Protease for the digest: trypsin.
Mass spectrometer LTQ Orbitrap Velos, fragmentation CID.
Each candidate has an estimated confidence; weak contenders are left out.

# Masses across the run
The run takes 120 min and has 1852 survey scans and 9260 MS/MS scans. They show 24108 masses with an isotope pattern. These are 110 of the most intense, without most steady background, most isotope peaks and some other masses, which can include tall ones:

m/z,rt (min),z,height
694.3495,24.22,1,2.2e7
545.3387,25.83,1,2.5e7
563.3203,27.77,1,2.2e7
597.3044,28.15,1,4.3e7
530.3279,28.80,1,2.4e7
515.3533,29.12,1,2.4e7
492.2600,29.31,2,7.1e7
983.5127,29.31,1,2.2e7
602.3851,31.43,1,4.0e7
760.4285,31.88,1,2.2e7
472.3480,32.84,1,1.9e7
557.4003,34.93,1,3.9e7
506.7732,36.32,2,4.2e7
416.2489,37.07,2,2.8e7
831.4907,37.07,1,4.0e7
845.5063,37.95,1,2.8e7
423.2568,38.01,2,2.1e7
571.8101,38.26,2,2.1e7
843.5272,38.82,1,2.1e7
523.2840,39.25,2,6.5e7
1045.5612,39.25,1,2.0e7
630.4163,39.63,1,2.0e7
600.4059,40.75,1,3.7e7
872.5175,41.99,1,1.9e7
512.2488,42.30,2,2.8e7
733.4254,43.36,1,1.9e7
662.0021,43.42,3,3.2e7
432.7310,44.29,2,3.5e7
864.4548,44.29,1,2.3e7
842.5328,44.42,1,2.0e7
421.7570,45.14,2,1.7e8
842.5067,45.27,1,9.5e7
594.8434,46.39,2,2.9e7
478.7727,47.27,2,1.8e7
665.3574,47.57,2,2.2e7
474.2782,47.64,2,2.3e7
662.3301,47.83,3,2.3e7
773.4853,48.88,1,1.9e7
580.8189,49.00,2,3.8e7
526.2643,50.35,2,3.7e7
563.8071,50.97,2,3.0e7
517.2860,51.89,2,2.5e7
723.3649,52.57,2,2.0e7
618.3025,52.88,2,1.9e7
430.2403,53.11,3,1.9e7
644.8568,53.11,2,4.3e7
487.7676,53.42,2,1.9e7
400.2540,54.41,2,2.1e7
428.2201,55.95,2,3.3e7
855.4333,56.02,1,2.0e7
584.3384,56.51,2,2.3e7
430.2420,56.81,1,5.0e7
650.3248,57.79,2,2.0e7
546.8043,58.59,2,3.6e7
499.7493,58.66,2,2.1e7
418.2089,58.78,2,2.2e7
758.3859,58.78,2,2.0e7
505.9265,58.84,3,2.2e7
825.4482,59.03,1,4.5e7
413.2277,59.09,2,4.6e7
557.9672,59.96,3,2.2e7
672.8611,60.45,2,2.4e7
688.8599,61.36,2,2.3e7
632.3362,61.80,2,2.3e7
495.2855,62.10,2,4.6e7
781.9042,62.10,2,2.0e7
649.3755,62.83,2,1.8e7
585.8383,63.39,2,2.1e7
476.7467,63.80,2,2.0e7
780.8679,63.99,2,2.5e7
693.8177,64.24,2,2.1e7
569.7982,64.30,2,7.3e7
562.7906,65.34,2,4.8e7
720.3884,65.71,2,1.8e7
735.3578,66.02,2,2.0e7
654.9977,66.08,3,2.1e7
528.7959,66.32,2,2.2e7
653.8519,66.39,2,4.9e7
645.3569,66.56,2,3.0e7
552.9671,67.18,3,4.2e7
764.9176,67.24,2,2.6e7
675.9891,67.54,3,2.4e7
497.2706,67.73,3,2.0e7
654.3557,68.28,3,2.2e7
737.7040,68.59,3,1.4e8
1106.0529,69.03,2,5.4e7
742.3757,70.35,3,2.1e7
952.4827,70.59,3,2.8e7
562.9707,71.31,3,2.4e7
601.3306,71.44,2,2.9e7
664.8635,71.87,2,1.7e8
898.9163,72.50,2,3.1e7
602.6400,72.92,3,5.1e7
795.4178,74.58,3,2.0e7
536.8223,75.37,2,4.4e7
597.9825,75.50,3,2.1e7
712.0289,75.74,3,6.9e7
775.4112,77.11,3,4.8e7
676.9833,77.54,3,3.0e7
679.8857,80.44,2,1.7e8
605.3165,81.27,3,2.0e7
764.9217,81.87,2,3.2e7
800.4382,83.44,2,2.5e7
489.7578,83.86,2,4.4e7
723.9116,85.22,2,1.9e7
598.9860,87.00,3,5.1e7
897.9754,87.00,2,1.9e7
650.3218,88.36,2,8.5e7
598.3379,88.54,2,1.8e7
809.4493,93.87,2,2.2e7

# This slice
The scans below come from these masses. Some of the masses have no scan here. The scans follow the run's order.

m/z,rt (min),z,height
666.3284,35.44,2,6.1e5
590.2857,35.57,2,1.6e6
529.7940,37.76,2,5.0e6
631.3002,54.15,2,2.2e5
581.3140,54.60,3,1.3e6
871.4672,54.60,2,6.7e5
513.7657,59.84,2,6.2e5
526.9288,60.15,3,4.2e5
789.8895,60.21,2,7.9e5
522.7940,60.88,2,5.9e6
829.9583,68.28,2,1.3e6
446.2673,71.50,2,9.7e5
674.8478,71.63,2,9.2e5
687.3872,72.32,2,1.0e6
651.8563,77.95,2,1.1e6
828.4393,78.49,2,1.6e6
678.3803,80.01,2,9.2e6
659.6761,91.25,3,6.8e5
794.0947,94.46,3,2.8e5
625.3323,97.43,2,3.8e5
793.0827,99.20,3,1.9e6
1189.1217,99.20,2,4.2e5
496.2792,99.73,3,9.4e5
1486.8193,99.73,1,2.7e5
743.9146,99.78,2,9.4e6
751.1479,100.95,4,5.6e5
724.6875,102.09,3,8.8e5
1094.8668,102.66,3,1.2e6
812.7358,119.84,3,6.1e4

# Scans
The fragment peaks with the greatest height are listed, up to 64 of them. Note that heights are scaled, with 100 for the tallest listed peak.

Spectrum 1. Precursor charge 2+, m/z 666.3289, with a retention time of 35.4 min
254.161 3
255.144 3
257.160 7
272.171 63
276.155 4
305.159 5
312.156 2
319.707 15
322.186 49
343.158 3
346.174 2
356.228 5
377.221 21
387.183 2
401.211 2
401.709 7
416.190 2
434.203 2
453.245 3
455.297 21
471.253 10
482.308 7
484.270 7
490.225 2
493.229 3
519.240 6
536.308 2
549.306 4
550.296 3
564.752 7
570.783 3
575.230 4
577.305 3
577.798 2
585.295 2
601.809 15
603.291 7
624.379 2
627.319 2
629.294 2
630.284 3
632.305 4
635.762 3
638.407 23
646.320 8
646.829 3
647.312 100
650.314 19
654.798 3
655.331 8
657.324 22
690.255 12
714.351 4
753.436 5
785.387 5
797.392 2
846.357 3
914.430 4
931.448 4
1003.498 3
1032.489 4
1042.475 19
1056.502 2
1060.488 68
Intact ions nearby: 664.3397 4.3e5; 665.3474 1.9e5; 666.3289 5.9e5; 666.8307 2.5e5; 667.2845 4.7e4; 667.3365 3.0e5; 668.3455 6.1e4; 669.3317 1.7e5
Peaks accounted for:
272.17  y2 +PR
401.71  y7 2+
601.81  y11 2+
931.45  b9
1060.49  b10 +E
254.16  y2-H2O
255.14  y2-NH3
627.32  y5-NH3
714.35  y6-NH3
785.39  y7-NH3
312.16  b3-H2O
914.43  b9-NH3
1042.48  b10-H2O
1032.49  a10
657.32  prec-H2O 2+
Call: ESLAQ[+0.9840]ASSREPR
Confidence: moderate

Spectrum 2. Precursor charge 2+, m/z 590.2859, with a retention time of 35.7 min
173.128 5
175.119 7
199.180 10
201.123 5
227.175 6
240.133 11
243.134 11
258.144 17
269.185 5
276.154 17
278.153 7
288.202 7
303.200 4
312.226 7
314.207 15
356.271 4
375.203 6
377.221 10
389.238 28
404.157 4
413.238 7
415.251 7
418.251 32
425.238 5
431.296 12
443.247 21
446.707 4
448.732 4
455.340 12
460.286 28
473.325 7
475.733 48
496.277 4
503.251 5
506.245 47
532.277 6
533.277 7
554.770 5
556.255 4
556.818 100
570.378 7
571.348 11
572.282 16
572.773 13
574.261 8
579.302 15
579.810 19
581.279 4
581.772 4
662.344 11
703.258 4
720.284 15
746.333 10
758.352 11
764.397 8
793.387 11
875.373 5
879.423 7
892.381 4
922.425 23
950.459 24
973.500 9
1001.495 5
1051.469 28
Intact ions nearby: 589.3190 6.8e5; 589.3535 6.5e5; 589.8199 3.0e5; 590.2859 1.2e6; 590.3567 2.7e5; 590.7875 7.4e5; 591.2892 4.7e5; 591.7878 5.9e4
Peaks accounted for:
175.12  y1 +R
460.29  y4 +TLA
662.34  y6 +SD
793.39  y7 +M
922.43  y8 +E
1051.47  y9 +E
258.14  b2 +KE
720.28  b6
240.13  b2-H2O
703.26  b6-NH3
581.28  prec-H2O 2+
581.77  prec-NH3 2+
Call: KEEMSDTLAR
Confidence: very high

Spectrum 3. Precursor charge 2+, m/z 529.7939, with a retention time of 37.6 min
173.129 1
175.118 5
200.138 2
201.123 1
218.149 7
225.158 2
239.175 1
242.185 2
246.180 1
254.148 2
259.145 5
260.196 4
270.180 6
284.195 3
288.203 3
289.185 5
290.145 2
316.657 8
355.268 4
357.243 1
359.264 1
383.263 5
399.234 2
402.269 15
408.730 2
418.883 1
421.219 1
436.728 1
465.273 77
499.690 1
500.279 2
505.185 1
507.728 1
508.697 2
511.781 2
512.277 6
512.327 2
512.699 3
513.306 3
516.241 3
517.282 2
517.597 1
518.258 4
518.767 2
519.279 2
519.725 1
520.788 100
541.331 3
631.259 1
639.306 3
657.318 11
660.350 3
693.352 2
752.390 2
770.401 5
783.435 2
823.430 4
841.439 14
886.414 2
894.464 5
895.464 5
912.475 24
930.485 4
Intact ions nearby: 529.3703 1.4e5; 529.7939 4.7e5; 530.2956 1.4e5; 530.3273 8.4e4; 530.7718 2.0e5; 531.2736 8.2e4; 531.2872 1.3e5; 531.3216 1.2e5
Peaks accounted for:
218.15  y2 +AK
289.19  y3 +A
402.27  y4 +L
660.35  y6 +Q[+0.9840]E
408.73  y7 2+ +R
465.27  y8 2+ +L
399.23  b3 +ELR
657.32  b5 +Q[+0.9840]E
770.40  b6 +L
841.44  b7 +A
421.22  b7 2+
912.48  b8 +A
200.14  y2-H2O
201.12  y2-NH3
513.31  y5-H2O
639.31  b5-H2O
752.39  b6-H2O
823.43  b7-H2O
894.46  b8-H2O
520.79  prec-H2O 2+
895.46  b8-H2O iso1
Call: ELRQ[+0.9840]ELAAK
Confidence: very high

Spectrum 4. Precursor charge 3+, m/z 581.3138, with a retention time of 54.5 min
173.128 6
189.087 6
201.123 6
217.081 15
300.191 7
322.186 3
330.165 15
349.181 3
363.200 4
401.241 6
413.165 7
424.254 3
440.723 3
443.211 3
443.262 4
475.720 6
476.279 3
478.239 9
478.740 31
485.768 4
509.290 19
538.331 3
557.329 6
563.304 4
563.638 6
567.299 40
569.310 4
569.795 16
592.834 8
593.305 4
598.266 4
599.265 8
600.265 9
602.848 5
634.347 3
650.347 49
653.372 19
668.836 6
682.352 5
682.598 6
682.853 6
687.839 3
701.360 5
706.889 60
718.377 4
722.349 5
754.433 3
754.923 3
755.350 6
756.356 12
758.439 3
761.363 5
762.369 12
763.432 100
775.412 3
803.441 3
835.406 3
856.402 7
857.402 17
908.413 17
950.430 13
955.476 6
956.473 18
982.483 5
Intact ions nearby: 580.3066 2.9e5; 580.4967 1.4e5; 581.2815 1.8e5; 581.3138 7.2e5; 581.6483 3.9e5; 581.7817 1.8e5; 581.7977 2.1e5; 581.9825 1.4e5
Peaks accounted for:
485.77  y9 2+
592.83  y11 2+ +TL
650.35  y12 2+ +D
706.89  y13 2+ +I
763.43  y14 2+ +L
509.29  y14 3+
217.08  b2 +SE
330.17  b3 +L
754.92  y14-NH3 2+
189.09  a2
322.19  internal LHA
Call: SELIDTLHAKN[+0.9840]GTLTK
Confidence: low

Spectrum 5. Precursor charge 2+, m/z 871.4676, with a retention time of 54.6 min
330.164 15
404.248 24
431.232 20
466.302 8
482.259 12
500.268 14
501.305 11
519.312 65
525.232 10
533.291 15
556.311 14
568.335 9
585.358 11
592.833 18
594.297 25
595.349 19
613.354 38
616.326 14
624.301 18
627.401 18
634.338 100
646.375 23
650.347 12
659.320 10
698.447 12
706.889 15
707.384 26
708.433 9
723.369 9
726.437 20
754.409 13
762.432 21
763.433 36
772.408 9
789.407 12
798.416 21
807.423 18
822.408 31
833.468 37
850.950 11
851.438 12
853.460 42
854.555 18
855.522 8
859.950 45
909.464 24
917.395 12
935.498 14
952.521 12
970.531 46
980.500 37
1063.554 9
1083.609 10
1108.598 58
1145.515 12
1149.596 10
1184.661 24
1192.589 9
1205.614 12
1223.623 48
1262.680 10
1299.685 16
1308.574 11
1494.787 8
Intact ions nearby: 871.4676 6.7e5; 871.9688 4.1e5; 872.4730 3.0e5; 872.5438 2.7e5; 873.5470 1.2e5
Peaks accounted for:
519.31  y5
634.34  y6 +N[+0.9840]
762.43  y7 +K
833.47  y8 +A
970.53  y9 +H
1083.61  y10 +L
1184.66  y11 +T
592.83  y11 2+
1299.69  y12 +D
650.35  y12 2+
706.89  y13 2+ +I
763.43  y14 2+ +L
330.16  b3 +SEL
659.32  b6 +IDT
772.41  b7 +L
909.46  b8 +H
980.50  b9 +A
1108.60  b10 +K
1223.62  b11 +N[+0.9840]
1494.79  b14 +GTL
798.42  b15 2+ +T
501.31  y5-H2O
616.33  y6-H2O
952.52  y9-H2O
1205.61  b11-H2O
789.41  b15-H2O 2+
Call: SELIDTLHAKN[+0.9840]GTLTK
Confidence: very high

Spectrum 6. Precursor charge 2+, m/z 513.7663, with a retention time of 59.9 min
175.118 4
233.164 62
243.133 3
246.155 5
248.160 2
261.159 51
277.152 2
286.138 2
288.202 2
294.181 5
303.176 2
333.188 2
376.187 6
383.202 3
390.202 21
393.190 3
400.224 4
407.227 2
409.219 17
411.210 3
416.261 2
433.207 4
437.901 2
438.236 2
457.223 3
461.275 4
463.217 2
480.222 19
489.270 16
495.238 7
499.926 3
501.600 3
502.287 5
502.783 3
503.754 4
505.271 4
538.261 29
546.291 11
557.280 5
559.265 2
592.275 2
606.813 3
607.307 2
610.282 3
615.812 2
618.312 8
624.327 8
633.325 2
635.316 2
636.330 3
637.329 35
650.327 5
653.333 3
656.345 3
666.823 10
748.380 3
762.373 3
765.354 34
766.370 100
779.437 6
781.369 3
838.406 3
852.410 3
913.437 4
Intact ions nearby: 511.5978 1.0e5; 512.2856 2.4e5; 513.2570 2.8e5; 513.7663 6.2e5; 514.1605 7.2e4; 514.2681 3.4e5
Peaks accounted for:
175.12  y1 +R
246.16  y2 +A
409.22  y3 +Y
766.37  y6 +DEL
261.16  b2 +FL
376.19  b3 +D
618.31  b5 +EL
781.37  b6 +Y
852.41  b7 +A
505.27  y4-NH3
233.16  a2
243.13  internal EL
277.15  internal LY
Call: FLDELYAR
Confidence: very low

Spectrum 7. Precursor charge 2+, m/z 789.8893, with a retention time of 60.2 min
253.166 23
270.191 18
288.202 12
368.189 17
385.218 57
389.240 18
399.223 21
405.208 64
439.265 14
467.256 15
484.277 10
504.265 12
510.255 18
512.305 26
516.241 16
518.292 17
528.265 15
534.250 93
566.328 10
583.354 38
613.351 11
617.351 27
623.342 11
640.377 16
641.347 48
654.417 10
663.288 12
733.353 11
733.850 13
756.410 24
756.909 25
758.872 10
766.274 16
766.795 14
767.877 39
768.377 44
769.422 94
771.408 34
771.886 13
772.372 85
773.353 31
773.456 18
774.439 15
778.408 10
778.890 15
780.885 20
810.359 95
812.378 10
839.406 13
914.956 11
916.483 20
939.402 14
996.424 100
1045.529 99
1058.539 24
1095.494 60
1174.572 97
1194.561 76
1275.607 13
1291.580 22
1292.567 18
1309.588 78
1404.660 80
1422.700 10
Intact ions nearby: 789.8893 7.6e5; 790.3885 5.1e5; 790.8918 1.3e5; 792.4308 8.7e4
Peaks accounted for:
405.21  y3 +TER
534.25  y4 +E
663.29  y5 +E
810.36  y6 +F
939.40  y7 +Q[+0.9840]
996.42  y8 +G
1095.49  y9 +V
1194.56  y10 +V
1309.59  y11 +D
733.35  y12 2+ +R
270.19  b2 +LR
385.22  b3 +D
583.35  b5 +VV
640.38  b6 +G
769.42  b7 +Q[+0.9840]
916.48  b8 +F
1045.53  b9 +E
1174.57  b10 +E
1275.61  b11 +T
1404.66  b12 +E
516.24  y4-H2O
1291.58  y11-H2O
1292.57  y11-NH3
253.17  b2-NH3
368.19  b3-NH3
467.26  b4-NH3
566.33  b5-NH3
623.34  b6-NH3
780.89  prec-H2O 2+
733.85  y12 2+ iso1
Call: LRDVVGQ[+0.9840]FEETER
Confidence: very high

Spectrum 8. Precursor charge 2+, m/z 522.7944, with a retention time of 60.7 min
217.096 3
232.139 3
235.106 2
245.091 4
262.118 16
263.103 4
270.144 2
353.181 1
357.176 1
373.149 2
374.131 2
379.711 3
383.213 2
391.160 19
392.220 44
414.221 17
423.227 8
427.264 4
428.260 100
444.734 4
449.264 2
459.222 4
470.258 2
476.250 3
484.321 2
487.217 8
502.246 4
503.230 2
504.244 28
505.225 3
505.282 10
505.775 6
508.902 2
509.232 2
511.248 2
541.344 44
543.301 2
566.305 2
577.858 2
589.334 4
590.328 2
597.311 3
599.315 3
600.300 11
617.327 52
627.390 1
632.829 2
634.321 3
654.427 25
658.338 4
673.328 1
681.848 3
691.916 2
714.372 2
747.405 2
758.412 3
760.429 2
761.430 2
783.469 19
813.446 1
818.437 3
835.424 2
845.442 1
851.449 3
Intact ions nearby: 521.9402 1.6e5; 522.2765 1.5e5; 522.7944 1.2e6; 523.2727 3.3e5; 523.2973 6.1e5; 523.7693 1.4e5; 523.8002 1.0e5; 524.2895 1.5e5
Peaks accounted for:
232.14  y2 +GR
428.26  y4 +PV
541.34  y5 +I
654.43  y6 +I
783.47  y7 +Q[+0.9840]
449.26  y8 2+ +N
262.12  b2 +FN
391.16  b3 +Q[+0.9840]
504.24  b4 +I
617.33  b5 +I
813.45  b7 +PV
245.09  b2-NH3
373.15  b3-H2O
374.13  b3-NH3
487.22  b4-NH3
599.32  b5-H2O
600.30  b5-NH3
476.25  a4
589.33  a5
357.18  internal NQ[+0.9840]I
470.26  internal NQ[+0.9840]II
Call: FNQ[+0.9840]IIPVGR
Confidence: very high

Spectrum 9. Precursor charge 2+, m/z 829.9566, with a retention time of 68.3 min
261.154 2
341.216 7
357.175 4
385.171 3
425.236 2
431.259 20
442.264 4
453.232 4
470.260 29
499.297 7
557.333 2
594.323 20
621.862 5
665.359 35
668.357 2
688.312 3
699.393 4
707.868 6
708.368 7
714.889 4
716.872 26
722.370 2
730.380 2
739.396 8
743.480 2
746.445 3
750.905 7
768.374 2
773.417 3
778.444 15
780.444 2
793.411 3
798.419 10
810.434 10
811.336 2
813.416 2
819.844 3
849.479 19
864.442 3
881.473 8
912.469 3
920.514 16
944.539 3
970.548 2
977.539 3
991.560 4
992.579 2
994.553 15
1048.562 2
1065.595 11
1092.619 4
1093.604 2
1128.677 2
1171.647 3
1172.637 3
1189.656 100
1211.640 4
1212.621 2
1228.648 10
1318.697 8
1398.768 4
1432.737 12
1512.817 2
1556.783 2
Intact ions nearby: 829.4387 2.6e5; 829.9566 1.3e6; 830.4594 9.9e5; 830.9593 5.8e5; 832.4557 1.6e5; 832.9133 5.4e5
Peaks accounted for: none made
Call: no reliable match

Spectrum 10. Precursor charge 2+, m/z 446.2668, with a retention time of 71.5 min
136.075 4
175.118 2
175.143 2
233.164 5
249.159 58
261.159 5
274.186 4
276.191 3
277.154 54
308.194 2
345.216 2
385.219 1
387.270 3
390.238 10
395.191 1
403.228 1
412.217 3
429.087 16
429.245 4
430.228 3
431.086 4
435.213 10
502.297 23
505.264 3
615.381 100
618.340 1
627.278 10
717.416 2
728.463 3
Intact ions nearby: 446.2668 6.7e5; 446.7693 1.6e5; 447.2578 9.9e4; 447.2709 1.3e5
Peaks accounted for:
175.12  y1 +R
274.19  y2 +V
387.27  y3 +L
502.30  y4 +D
615.38  y5 +I
308.19  y5 2+
728.46  y6 +L
277.15  b2 +YL
390.24  b3 +I
505.26  b4 +D
717.42  b6 +LV
249.16  a2
136.08  imm Y
Call: YLIDLVR
Confidence: very high

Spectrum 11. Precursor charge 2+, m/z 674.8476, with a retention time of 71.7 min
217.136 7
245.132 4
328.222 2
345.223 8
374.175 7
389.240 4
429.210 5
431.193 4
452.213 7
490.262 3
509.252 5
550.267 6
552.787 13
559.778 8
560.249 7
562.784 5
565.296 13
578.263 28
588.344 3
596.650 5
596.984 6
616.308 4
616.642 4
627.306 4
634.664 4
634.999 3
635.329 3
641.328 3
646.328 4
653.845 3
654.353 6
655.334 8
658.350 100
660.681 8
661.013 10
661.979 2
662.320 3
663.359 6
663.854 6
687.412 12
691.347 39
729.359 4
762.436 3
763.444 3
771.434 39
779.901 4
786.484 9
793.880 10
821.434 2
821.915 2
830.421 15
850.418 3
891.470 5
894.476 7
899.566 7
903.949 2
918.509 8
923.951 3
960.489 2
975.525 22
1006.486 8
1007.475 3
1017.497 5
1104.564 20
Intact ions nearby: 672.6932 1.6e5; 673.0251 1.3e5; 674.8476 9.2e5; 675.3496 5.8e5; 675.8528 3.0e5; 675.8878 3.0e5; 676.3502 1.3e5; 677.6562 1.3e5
Peaks accounted for:
490.26  y4
658.35  y6 +PA
771.43  y7 +L
918.51  y8 +F
975.53  y9 +G
1104.56  y10 +E
552.79  y10 2+
245.13  b2 +MI
374.18  b3 +E
431.19  b4 +G
578.26  b5 +F
691.35  b6 +L
960.49  b9 +PAT
641.33  y6-NH3
560.25  b5-H2O
217.14  a2
550.27  a5
Call: MIEGFLPATVDR
Confidence: very high

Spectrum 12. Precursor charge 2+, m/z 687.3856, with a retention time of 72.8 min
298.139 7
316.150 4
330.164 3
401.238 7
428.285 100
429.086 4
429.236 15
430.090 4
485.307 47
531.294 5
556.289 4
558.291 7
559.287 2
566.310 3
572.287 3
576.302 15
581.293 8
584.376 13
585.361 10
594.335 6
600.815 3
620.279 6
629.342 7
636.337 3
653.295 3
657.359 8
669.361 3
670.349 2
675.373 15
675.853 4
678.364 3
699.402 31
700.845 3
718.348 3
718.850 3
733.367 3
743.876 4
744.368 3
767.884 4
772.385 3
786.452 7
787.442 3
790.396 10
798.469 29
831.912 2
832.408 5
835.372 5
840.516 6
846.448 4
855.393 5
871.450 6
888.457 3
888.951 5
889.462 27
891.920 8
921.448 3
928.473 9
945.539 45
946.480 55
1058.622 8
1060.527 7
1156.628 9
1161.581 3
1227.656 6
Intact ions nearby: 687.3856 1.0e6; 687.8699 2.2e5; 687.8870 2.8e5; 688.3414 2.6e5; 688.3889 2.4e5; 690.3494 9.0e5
Peaks accounted for:
428.29  y4
485.31  y5 +G
584.38  y6 +V
699.40  y7 +D
798.47  y8 +V
945.54  y9 +F
1058.62  y10 +I
594.34  y11 2+ +E
316.15  b3 +VSE
429.24  b4 +I
576.30  b5 +F
675.37  b6 +V
790.40  b7 +D
889.46  b8 +V
946.48  b9 +G
1156.63  b11 +PI
1227.66  b12 +A
629.34  y12-NH3 2+
298.14  b3-H2O
558.29  b5-H2O
657.36  b6-H2O
772.39  b7-H2O
871.45  b8-H2O
928.47  b9-H2O
401.24  a4
330.16  internal SEI
Call: VSEIFVDVGPIAK
Confidence: very high

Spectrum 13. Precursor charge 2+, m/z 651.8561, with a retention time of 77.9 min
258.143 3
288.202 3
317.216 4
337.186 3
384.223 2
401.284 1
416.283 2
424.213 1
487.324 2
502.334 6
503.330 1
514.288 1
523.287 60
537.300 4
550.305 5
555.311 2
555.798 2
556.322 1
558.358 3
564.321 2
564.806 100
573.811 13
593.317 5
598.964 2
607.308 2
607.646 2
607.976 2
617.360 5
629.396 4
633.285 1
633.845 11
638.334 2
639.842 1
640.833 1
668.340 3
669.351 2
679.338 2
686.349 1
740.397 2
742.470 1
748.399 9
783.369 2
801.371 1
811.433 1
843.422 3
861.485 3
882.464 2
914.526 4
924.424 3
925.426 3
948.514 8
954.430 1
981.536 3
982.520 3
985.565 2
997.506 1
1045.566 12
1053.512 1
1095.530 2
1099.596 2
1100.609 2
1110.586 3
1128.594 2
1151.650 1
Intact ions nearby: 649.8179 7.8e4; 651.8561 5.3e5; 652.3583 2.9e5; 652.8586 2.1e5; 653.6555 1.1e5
Peaks accounted for:
288.20  y2 +IR
401.28  y3 +L
502.33  y4 +T
617.36  y5 +D
748.40  y6 +M
861.49  y7 +L
948.51  y8 +S
1045.57  y9 +P
523.29  y9 2+
573.81  y10 2+ +T
258.14  b3 +VGT
555.31  b6 +PSL
686.35  b7 +M
801.37  b8 +D
1128.59  b11 +TLI
564.81  y10-H2O 2+
593.32  y11-H2O 2+
337.19  b4-H2O
424.21  b5-H2O
537.30  b6-H2O
668.34  b7-H2O
783.37  b8-H2O
997.51  b10-H2O
1110.59  b11-H2O
Call: VGTPSLMDTLIR
Confidence: very high

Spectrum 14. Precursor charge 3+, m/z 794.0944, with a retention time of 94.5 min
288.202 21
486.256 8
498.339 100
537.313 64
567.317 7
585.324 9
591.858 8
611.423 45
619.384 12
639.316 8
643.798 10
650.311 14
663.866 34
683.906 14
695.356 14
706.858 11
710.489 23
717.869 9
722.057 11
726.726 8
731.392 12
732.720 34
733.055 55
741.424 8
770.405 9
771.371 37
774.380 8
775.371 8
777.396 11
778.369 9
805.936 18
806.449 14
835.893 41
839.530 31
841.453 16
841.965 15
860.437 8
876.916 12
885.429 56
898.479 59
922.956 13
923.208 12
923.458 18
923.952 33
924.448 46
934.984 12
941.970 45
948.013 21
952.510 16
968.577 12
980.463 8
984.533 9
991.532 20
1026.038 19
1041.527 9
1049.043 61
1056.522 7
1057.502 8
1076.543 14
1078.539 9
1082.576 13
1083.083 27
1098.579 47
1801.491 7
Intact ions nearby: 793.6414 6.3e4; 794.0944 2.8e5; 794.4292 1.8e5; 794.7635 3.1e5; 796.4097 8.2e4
Peaks accounted for:
288.20  y2 +IR
498.34  y4 +PL
611.42  y5 +L
710.49  y6 +V
839.53  y7 +E
968.58  y8 +E
619.38  y10 2+ +RL
683.91  y11 2+ +E
741.42  y12 2+ +D
805.94  y13 2+ +E
841.45  y14 2+ +A
898.48  y15 2+ +N
948.01  y16 2+ +V
991.53  y17 2+ +S
1049.04  y18 2+ +N[+0.9840]
1098.58  y19 2+ +V
732.72  y19 3+
486.26  b5
585.32  b6 +V
770.41  b8 +NA
650.31  b12 2+
706.86  b13 2+ +L
771.37  b14 2+ +E
835.89  b15 2+ +E
885.43  b16 2+ +V
941.97  b17 2+ +L
567.32  b6-H2O
876.92  b16-NH3 2+
733.06  y19 3+ iso1
Call: ALVN[+0.9840]SVNAEDERLEEVLPLIR
Confidence: very high

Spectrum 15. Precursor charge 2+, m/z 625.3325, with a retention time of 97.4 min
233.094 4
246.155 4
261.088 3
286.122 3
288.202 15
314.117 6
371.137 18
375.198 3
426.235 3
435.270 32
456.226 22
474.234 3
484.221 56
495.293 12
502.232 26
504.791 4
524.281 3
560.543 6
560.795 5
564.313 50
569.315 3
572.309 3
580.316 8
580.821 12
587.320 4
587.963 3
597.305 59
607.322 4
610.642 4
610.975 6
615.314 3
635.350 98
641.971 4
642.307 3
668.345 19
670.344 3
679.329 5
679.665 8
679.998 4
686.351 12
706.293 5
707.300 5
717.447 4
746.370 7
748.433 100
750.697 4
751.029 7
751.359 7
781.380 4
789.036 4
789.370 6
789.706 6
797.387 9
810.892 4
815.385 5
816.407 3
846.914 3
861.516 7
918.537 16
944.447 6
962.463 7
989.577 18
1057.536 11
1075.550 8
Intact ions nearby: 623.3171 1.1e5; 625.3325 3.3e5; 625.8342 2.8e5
Peaks accounted for:
288.20  y2 +IR
435.27  y3 +F
564.31  y4 +E
635.35  y5 +A
748.43  y6 +L
861.52  y7 +L
918.54  y8 +G
989.58  y9 +A
495.29  y9 2+
261.09  b2 +EM
502.23  b5 +AGL
615.31  b6 +L
686.35  b7 +A
962.46  b9 +EF
1075.55  b10 +I
314.12  b3-H2O
371.14  b4-H2O
484.22  b5-H2O
597.31  b6-H2O
668.35  b7-H2O
797.39  b8-H2O
944.45  b9-H2O
1057.54  b10-H2O
233.09  a2
474.23  a5
587.32  a6
Call: EMAGLLAEFIR
Confidence: very high

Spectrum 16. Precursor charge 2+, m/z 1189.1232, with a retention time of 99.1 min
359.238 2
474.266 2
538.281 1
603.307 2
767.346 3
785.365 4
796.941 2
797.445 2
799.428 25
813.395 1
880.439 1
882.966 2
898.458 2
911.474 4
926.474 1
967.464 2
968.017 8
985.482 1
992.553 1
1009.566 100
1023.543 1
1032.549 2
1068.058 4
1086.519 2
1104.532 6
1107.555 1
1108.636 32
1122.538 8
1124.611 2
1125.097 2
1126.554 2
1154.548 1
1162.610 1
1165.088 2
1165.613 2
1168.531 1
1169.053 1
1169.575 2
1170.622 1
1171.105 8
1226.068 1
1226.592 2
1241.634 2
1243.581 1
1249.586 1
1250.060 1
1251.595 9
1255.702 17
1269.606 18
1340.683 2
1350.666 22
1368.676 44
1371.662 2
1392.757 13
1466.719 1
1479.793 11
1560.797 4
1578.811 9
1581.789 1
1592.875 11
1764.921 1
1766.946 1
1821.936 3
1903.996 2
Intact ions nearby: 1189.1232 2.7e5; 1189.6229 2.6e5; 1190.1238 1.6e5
Peaks accounted for:
359.24  y3 +ALR
474.27  y4 +D
603.31  y5 +E
799.43  y7 +PV
1009.57  y9 +PL
1108.64  y10 +V
1255.70  y11 +F
1392.76  y12 +H
1479.79  y13 +S
1592.88  y14 +L
796.94  y14 2+
1764.92  y16 +GD
882.97  y16 2+
1821.94  y17 +G
911.47  y17 2+
968.02  y18 2+ +L
1032.55  y19 2+ +E
1068.06  y20 2+ +A
785.37  b8
898.46  b9 +L
985.48  b10 +S
1122.54  b11 +H
1269.61  b12 +F
1368.68  b13 +V
1578.81  b15 +PL
1023.54  y19-H2O 2+
538.28  b5-H2O
880.44  b9-H2O
967.46  b10-H2O
1104.53  b11-H2O
1251.60  b12-H2O
1350.67  b13-H2O
1560.80  b15-H2O
1340.68  a13
797.45  y14 2+ iso1
Call: EIAELGGDLSHFVPLPVEDALR
Confidence: very high

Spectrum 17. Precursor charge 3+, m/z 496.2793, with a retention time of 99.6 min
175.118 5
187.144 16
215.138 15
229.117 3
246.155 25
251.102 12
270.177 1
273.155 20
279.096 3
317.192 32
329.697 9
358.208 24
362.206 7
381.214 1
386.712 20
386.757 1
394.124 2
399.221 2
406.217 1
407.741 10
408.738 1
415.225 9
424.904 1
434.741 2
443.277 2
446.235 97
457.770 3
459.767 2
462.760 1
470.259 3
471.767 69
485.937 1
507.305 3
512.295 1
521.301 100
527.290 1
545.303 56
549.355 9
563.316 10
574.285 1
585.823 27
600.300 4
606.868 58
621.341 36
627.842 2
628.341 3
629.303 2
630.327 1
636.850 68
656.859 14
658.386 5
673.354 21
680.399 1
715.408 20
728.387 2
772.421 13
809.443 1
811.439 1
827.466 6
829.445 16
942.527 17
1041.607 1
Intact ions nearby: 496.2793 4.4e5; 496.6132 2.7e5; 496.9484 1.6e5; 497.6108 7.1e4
Peaks accounted for:
175.12  y1 +R
246.16  y2 +A
317.19  y3 +A
446.24  y4 +E
545.30  y5 +V
273.16  y5 2+
658.39  y6 +L
329.70  y6 2+
715.41  y7 +G
358.21  y7 2+
407.74  y8 2+ +V
563.32  y11 2+ +PDV
636.85  y12 2+ +F
424.90  y12 3+
215.14  b2 +TL
362.21  b3 +F
574.29  b5 +PD
673.35  b6 +V
772.42  b7 +V
829.45  b8 +G
942.53  b9 +L
527.29  y5-H2O
627.84  y12-H2O 2+
628.34  y12-NH3 2+
811.44  b8-H2O
187.14  a2
229.12  internal VE
399.22  internal GLVE
Call: TLFPDVVGLVEAAR
Confidence: very high

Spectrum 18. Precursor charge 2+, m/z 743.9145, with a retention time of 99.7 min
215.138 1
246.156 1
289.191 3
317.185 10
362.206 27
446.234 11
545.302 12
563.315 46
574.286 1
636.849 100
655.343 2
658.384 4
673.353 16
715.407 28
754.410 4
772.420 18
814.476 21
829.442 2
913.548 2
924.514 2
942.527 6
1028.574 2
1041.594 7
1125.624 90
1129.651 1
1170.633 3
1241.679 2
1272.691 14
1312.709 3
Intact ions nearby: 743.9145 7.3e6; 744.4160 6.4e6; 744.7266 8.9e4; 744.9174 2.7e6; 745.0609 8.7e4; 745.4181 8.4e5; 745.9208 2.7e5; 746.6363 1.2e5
The same neutral mass as scan 17, at another charge and at about the same time. Shared peaks include scan 17's b9, y2, y4, y5, y6, y7, y11 2+ and y12 2+.
Peaks accounted for:
246.16  y2 +AR
446.23  y4 +EA
545.30  y5 +V
658.38  y6 +L
715.41  y7 +G
814.48  y8 +V
913.55  y9 +V
1028.57  y10 +D
1125.62  y11 +P
563.32  y11 2+
1272.69  y12 +F
636.85  y12 2+
215.14  b2 +TL
362.21  b3 +F
574.29  b5 +PD
673.35  b6 +V
772.42  b7 +V
829.44  b8 +G
942.53  b9 +L
1041.59  b10 +V
1170.63  b11 +E
1241.68  b12 +A
1312.71  b13 +A
655.34  b6-H2O
754.41  b7-H2O
924.51  b9-H2O
Call: TLFPDVVGLVEAAR
Confidence: very high

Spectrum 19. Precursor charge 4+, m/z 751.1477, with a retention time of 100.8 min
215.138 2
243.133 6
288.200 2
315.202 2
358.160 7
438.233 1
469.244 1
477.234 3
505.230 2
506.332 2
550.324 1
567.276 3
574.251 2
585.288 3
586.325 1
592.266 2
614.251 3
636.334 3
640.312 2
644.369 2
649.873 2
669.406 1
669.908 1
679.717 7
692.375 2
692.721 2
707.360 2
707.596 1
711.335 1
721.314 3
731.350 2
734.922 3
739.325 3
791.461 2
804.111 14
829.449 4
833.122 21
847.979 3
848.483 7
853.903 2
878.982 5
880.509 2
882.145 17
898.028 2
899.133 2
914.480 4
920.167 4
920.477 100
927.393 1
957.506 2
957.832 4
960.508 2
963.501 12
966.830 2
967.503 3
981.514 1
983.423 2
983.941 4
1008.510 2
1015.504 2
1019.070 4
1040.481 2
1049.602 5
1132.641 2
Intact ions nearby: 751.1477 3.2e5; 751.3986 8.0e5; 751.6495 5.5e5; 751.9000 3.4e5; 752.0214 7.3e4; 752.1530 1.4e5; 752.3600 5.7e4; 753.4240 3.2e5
Peaks accounted for:
315.20  y3 +APK
669.91  y12 2+
848.48  y15 2+ +N[+0.9840]IE
898.03  y16 2+ +V
1019.07  y18 2+ +NK
679.72  y18 3+
804.11  y21 3+ +FPE
833.12  y22 3+ +S
882.15  y23 3+ +F
920.48  y24 3+ +D
963.50  y25 3+ +E
243.13  b2 +LE
358.16  b3 +D
505.23  b4 +F
592.27  b5 +S
739.33  b6 +F
711.34  b12 2+
574.25  b5-H2O
721.31  b6-H2O
215.14  a2
477.23  a4
469.24  internal PENK
Call: LEDFSFPENKVN[+0.9840]IEN[+0.9840]LLDLNVIKAPK
Confidence: very low
Other possibilities: LEDFSFPENKVN[+0.9840]IENLLDLN[+0.9840]VIKAPK (very low); LEDFSFPENKVNIEN[+0.9840]LLDLN[+0.9840]VIKAPK (very low); LEDFSFPEN[+0.9840]KVNIEN[+0.9840]LLDLNVIKAPK (very low)
These differ only in where the modification sits.

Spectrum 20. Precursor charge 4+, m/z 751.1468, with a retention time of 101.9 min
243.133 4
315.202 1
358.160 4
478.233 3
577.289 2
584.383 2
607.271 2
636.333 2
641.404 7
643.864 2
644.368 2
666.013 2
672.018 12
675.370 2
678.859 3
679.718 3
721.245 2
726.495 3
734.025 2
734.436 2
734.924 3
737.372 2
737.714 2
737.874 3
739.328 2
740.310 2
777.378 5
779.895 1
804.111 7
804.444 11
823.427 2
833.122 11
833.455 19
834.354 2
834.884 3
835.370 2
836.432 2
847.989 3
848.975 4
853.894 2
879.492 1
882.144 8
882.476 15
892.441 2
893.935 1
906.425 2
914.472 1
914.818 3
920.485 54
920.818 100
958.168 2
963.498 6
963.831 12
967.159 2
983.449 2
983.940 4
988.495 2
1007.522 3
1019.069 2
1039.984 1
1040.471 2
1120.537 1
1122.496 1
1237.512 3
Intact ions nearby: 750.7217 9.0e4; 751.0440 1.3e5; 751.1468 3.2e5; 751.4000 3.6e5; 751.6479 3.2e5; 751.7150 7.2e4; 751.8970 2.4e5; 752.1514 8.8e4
Peaks accounted for:
315.20  y3 +APK
847.99  y15 2+
1019.07  y18 2+ +N[+0.9840]KV
679.72  y18 3+
804.11  y21 3+ +FPE
833.12  y22 3+ +S
882.14  y23 3+ +F
920.49  y24 3+ +D
963.50  y25 3+ +E
243.13  b2 +LE
358.16  b3 +D
739.33  b6 +FSF
804.44  y21 3+ iso1
833.46  y22 3+ iso1
882.48  y23 3+ iso1
920.82  y24 3+ iso1
963.83  y25 3+ iso1
Call: LEDFSFPEN[+0.9840]KVNIEN[+0.9840]LLDLNVIKAPK
Confidence: very low
Other possibilities: LEDFSFPEN[+0.9840]KVNIENLLDLN[+0.9840]VIKAPK (very low); LEDFSFPEN[+0.9840]KVN[+0.9840]IENLLDLNVIKAPK (very low)
These differ only in where the modification sits.

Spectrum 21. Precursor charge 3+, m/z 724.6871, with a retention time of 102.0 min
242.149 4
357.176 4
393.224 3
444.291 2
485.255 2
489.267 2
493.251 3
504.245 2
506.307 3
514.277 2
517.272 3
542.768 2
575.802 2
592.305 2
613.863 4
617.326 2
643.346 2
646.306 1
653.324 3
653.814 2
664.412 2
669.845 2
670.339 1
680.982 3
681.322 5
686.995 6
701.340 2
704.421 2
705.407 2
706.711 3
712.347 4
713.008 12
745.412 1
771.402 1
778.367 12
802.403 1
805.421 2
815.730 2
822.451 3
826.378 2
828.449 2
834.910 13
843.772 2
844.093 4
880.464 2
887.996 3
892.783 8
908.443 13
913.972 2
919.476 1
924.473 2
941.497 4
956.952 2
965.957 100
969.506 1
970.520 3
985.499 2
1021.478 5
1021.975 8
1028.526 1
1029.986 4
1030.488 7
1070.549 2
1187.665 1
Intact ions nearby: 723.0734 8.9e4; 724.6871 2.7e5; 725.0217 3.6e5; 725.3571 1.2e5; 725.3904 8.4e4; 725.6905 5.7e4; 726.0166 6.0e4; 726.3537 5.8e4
Peaks accounted for:
969.51  y8
485.26  y8 2+
542.77  y9 2+ +D
592.31  y10 2+ +V
778.37  y13 2+ +DQE
834.91  y14 2+ +L
908.44  y15 2+ +F
965.96  y16 2+ +D
1029.99  y17 2+ +Q
687.00  y17 3+
242.15  b2 +IQ
357.18  b3 +D
504.25  b4 +F
617.33  b5 +L
712.35  y12-NH3 2+
956.95  y16-H2O 2+
1021.48  y17-NH3 2+
1021.98  y17-NH3 2+ iso1
1030.49  y17 2+ iso1
Call: IQDFLDQEVDTFKEMVSK
Confidence: high

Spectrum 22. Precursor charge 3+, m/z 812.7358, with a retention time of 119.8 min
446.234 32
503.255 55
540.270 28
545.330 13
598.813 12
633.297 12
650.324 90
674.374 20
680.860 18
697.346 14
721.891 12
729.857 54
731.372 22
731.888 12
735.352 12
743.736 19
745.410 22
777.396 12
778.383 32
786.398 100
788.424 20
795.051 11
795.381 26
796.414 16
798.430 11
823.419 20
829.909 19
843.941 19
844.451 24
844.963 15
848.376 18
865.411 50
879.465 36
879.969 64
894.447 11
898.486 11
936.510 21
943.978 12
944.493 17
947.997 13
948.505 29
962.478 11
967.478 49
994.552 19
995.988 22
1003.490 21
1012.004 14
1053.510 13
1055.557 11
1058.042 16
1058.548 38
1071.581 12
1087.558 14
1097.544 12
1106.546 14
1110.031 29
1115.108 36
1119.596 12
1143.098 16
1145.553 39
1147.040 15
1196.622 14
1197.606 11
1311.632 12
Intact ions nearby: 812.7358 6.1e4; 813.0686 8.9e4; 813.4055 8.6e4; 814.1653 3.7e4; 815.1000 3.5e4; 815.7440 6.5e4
Peaks accounted for:
446.23  y4
503.26  y5 +G
650.32  y6 +F
778.38  y7 +Q
865.41  y8 +S
1012.00  y19 2+
697.35  b7
796.41  b8 +V
1097.54  b11 +ETA
1196.62  b12 +V
1311.63  b13 +D
633.30  y6-NH3
848.38  y8-NH3
1003.49  y19-NH3 2+
Call: NPTTPSVVETAVDFLSQFGNNAK
Confidence: very high

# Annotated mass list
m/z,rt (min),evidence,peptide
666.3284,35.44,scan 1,ESLAQ[+0.9840]ASSREPR (uncertain)
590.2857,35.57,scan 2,KEEMSDTLAR
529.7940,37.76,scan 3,ELRQ[+0.9840]ELAAK
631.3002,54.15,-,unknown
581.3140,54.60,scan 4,SELIDTLHAKN[+0.9840]GTLTK (uncertain)
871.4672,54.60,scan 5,SELIDTLHAKN[+0.9840]GTLTK
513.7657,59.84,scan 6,FLDELYAR (only a guess)
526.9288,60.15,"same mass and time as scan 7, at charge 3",LRDVVGQ[+0.9840]FEETER
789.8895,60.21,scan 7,LRDVVGQ[+0.9840]FEETER
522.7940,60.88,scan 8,FNQ[+0.9840]IIPVGR
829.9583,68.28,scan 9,unknown
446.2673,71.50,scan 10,YLIDLVR
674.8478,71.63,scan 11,MIEGFLPATVDR
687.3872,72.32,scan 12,VSEIFVDVGPIAK
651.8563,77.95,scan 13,VGTPSLMDTLIR
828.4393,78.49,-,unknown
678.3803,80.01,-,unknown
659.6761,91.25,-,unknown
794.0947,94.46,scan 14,ALVN[+0.9840]SVNAEDERLEEVLPLIR
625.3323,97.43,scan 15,EMAGLLAEFIR
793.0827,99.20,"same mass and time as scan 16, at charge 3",EIAELGGDLSHFVPLPVEDALR
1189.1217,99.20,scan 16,EIAELGGDLSHFVPLPVEDALR
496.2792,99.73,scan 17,TLFPDVVGLVEAAR
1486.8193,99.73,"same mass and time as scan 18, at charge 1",TLFPDVVGLVEAAR
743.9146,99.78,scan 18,TLFPDVVGLVEAAR
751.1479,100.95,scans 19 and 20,LEDFSFPENKVN[+0.9840]IEN[+0.9840]LLDLNVIKAPK (only a guess)
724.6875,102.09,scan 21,IQDFLDQEVDTFKEMVSK
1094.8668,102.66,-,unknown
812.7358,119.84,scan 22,NPTTPSVVETAVDFLSQFGNNAK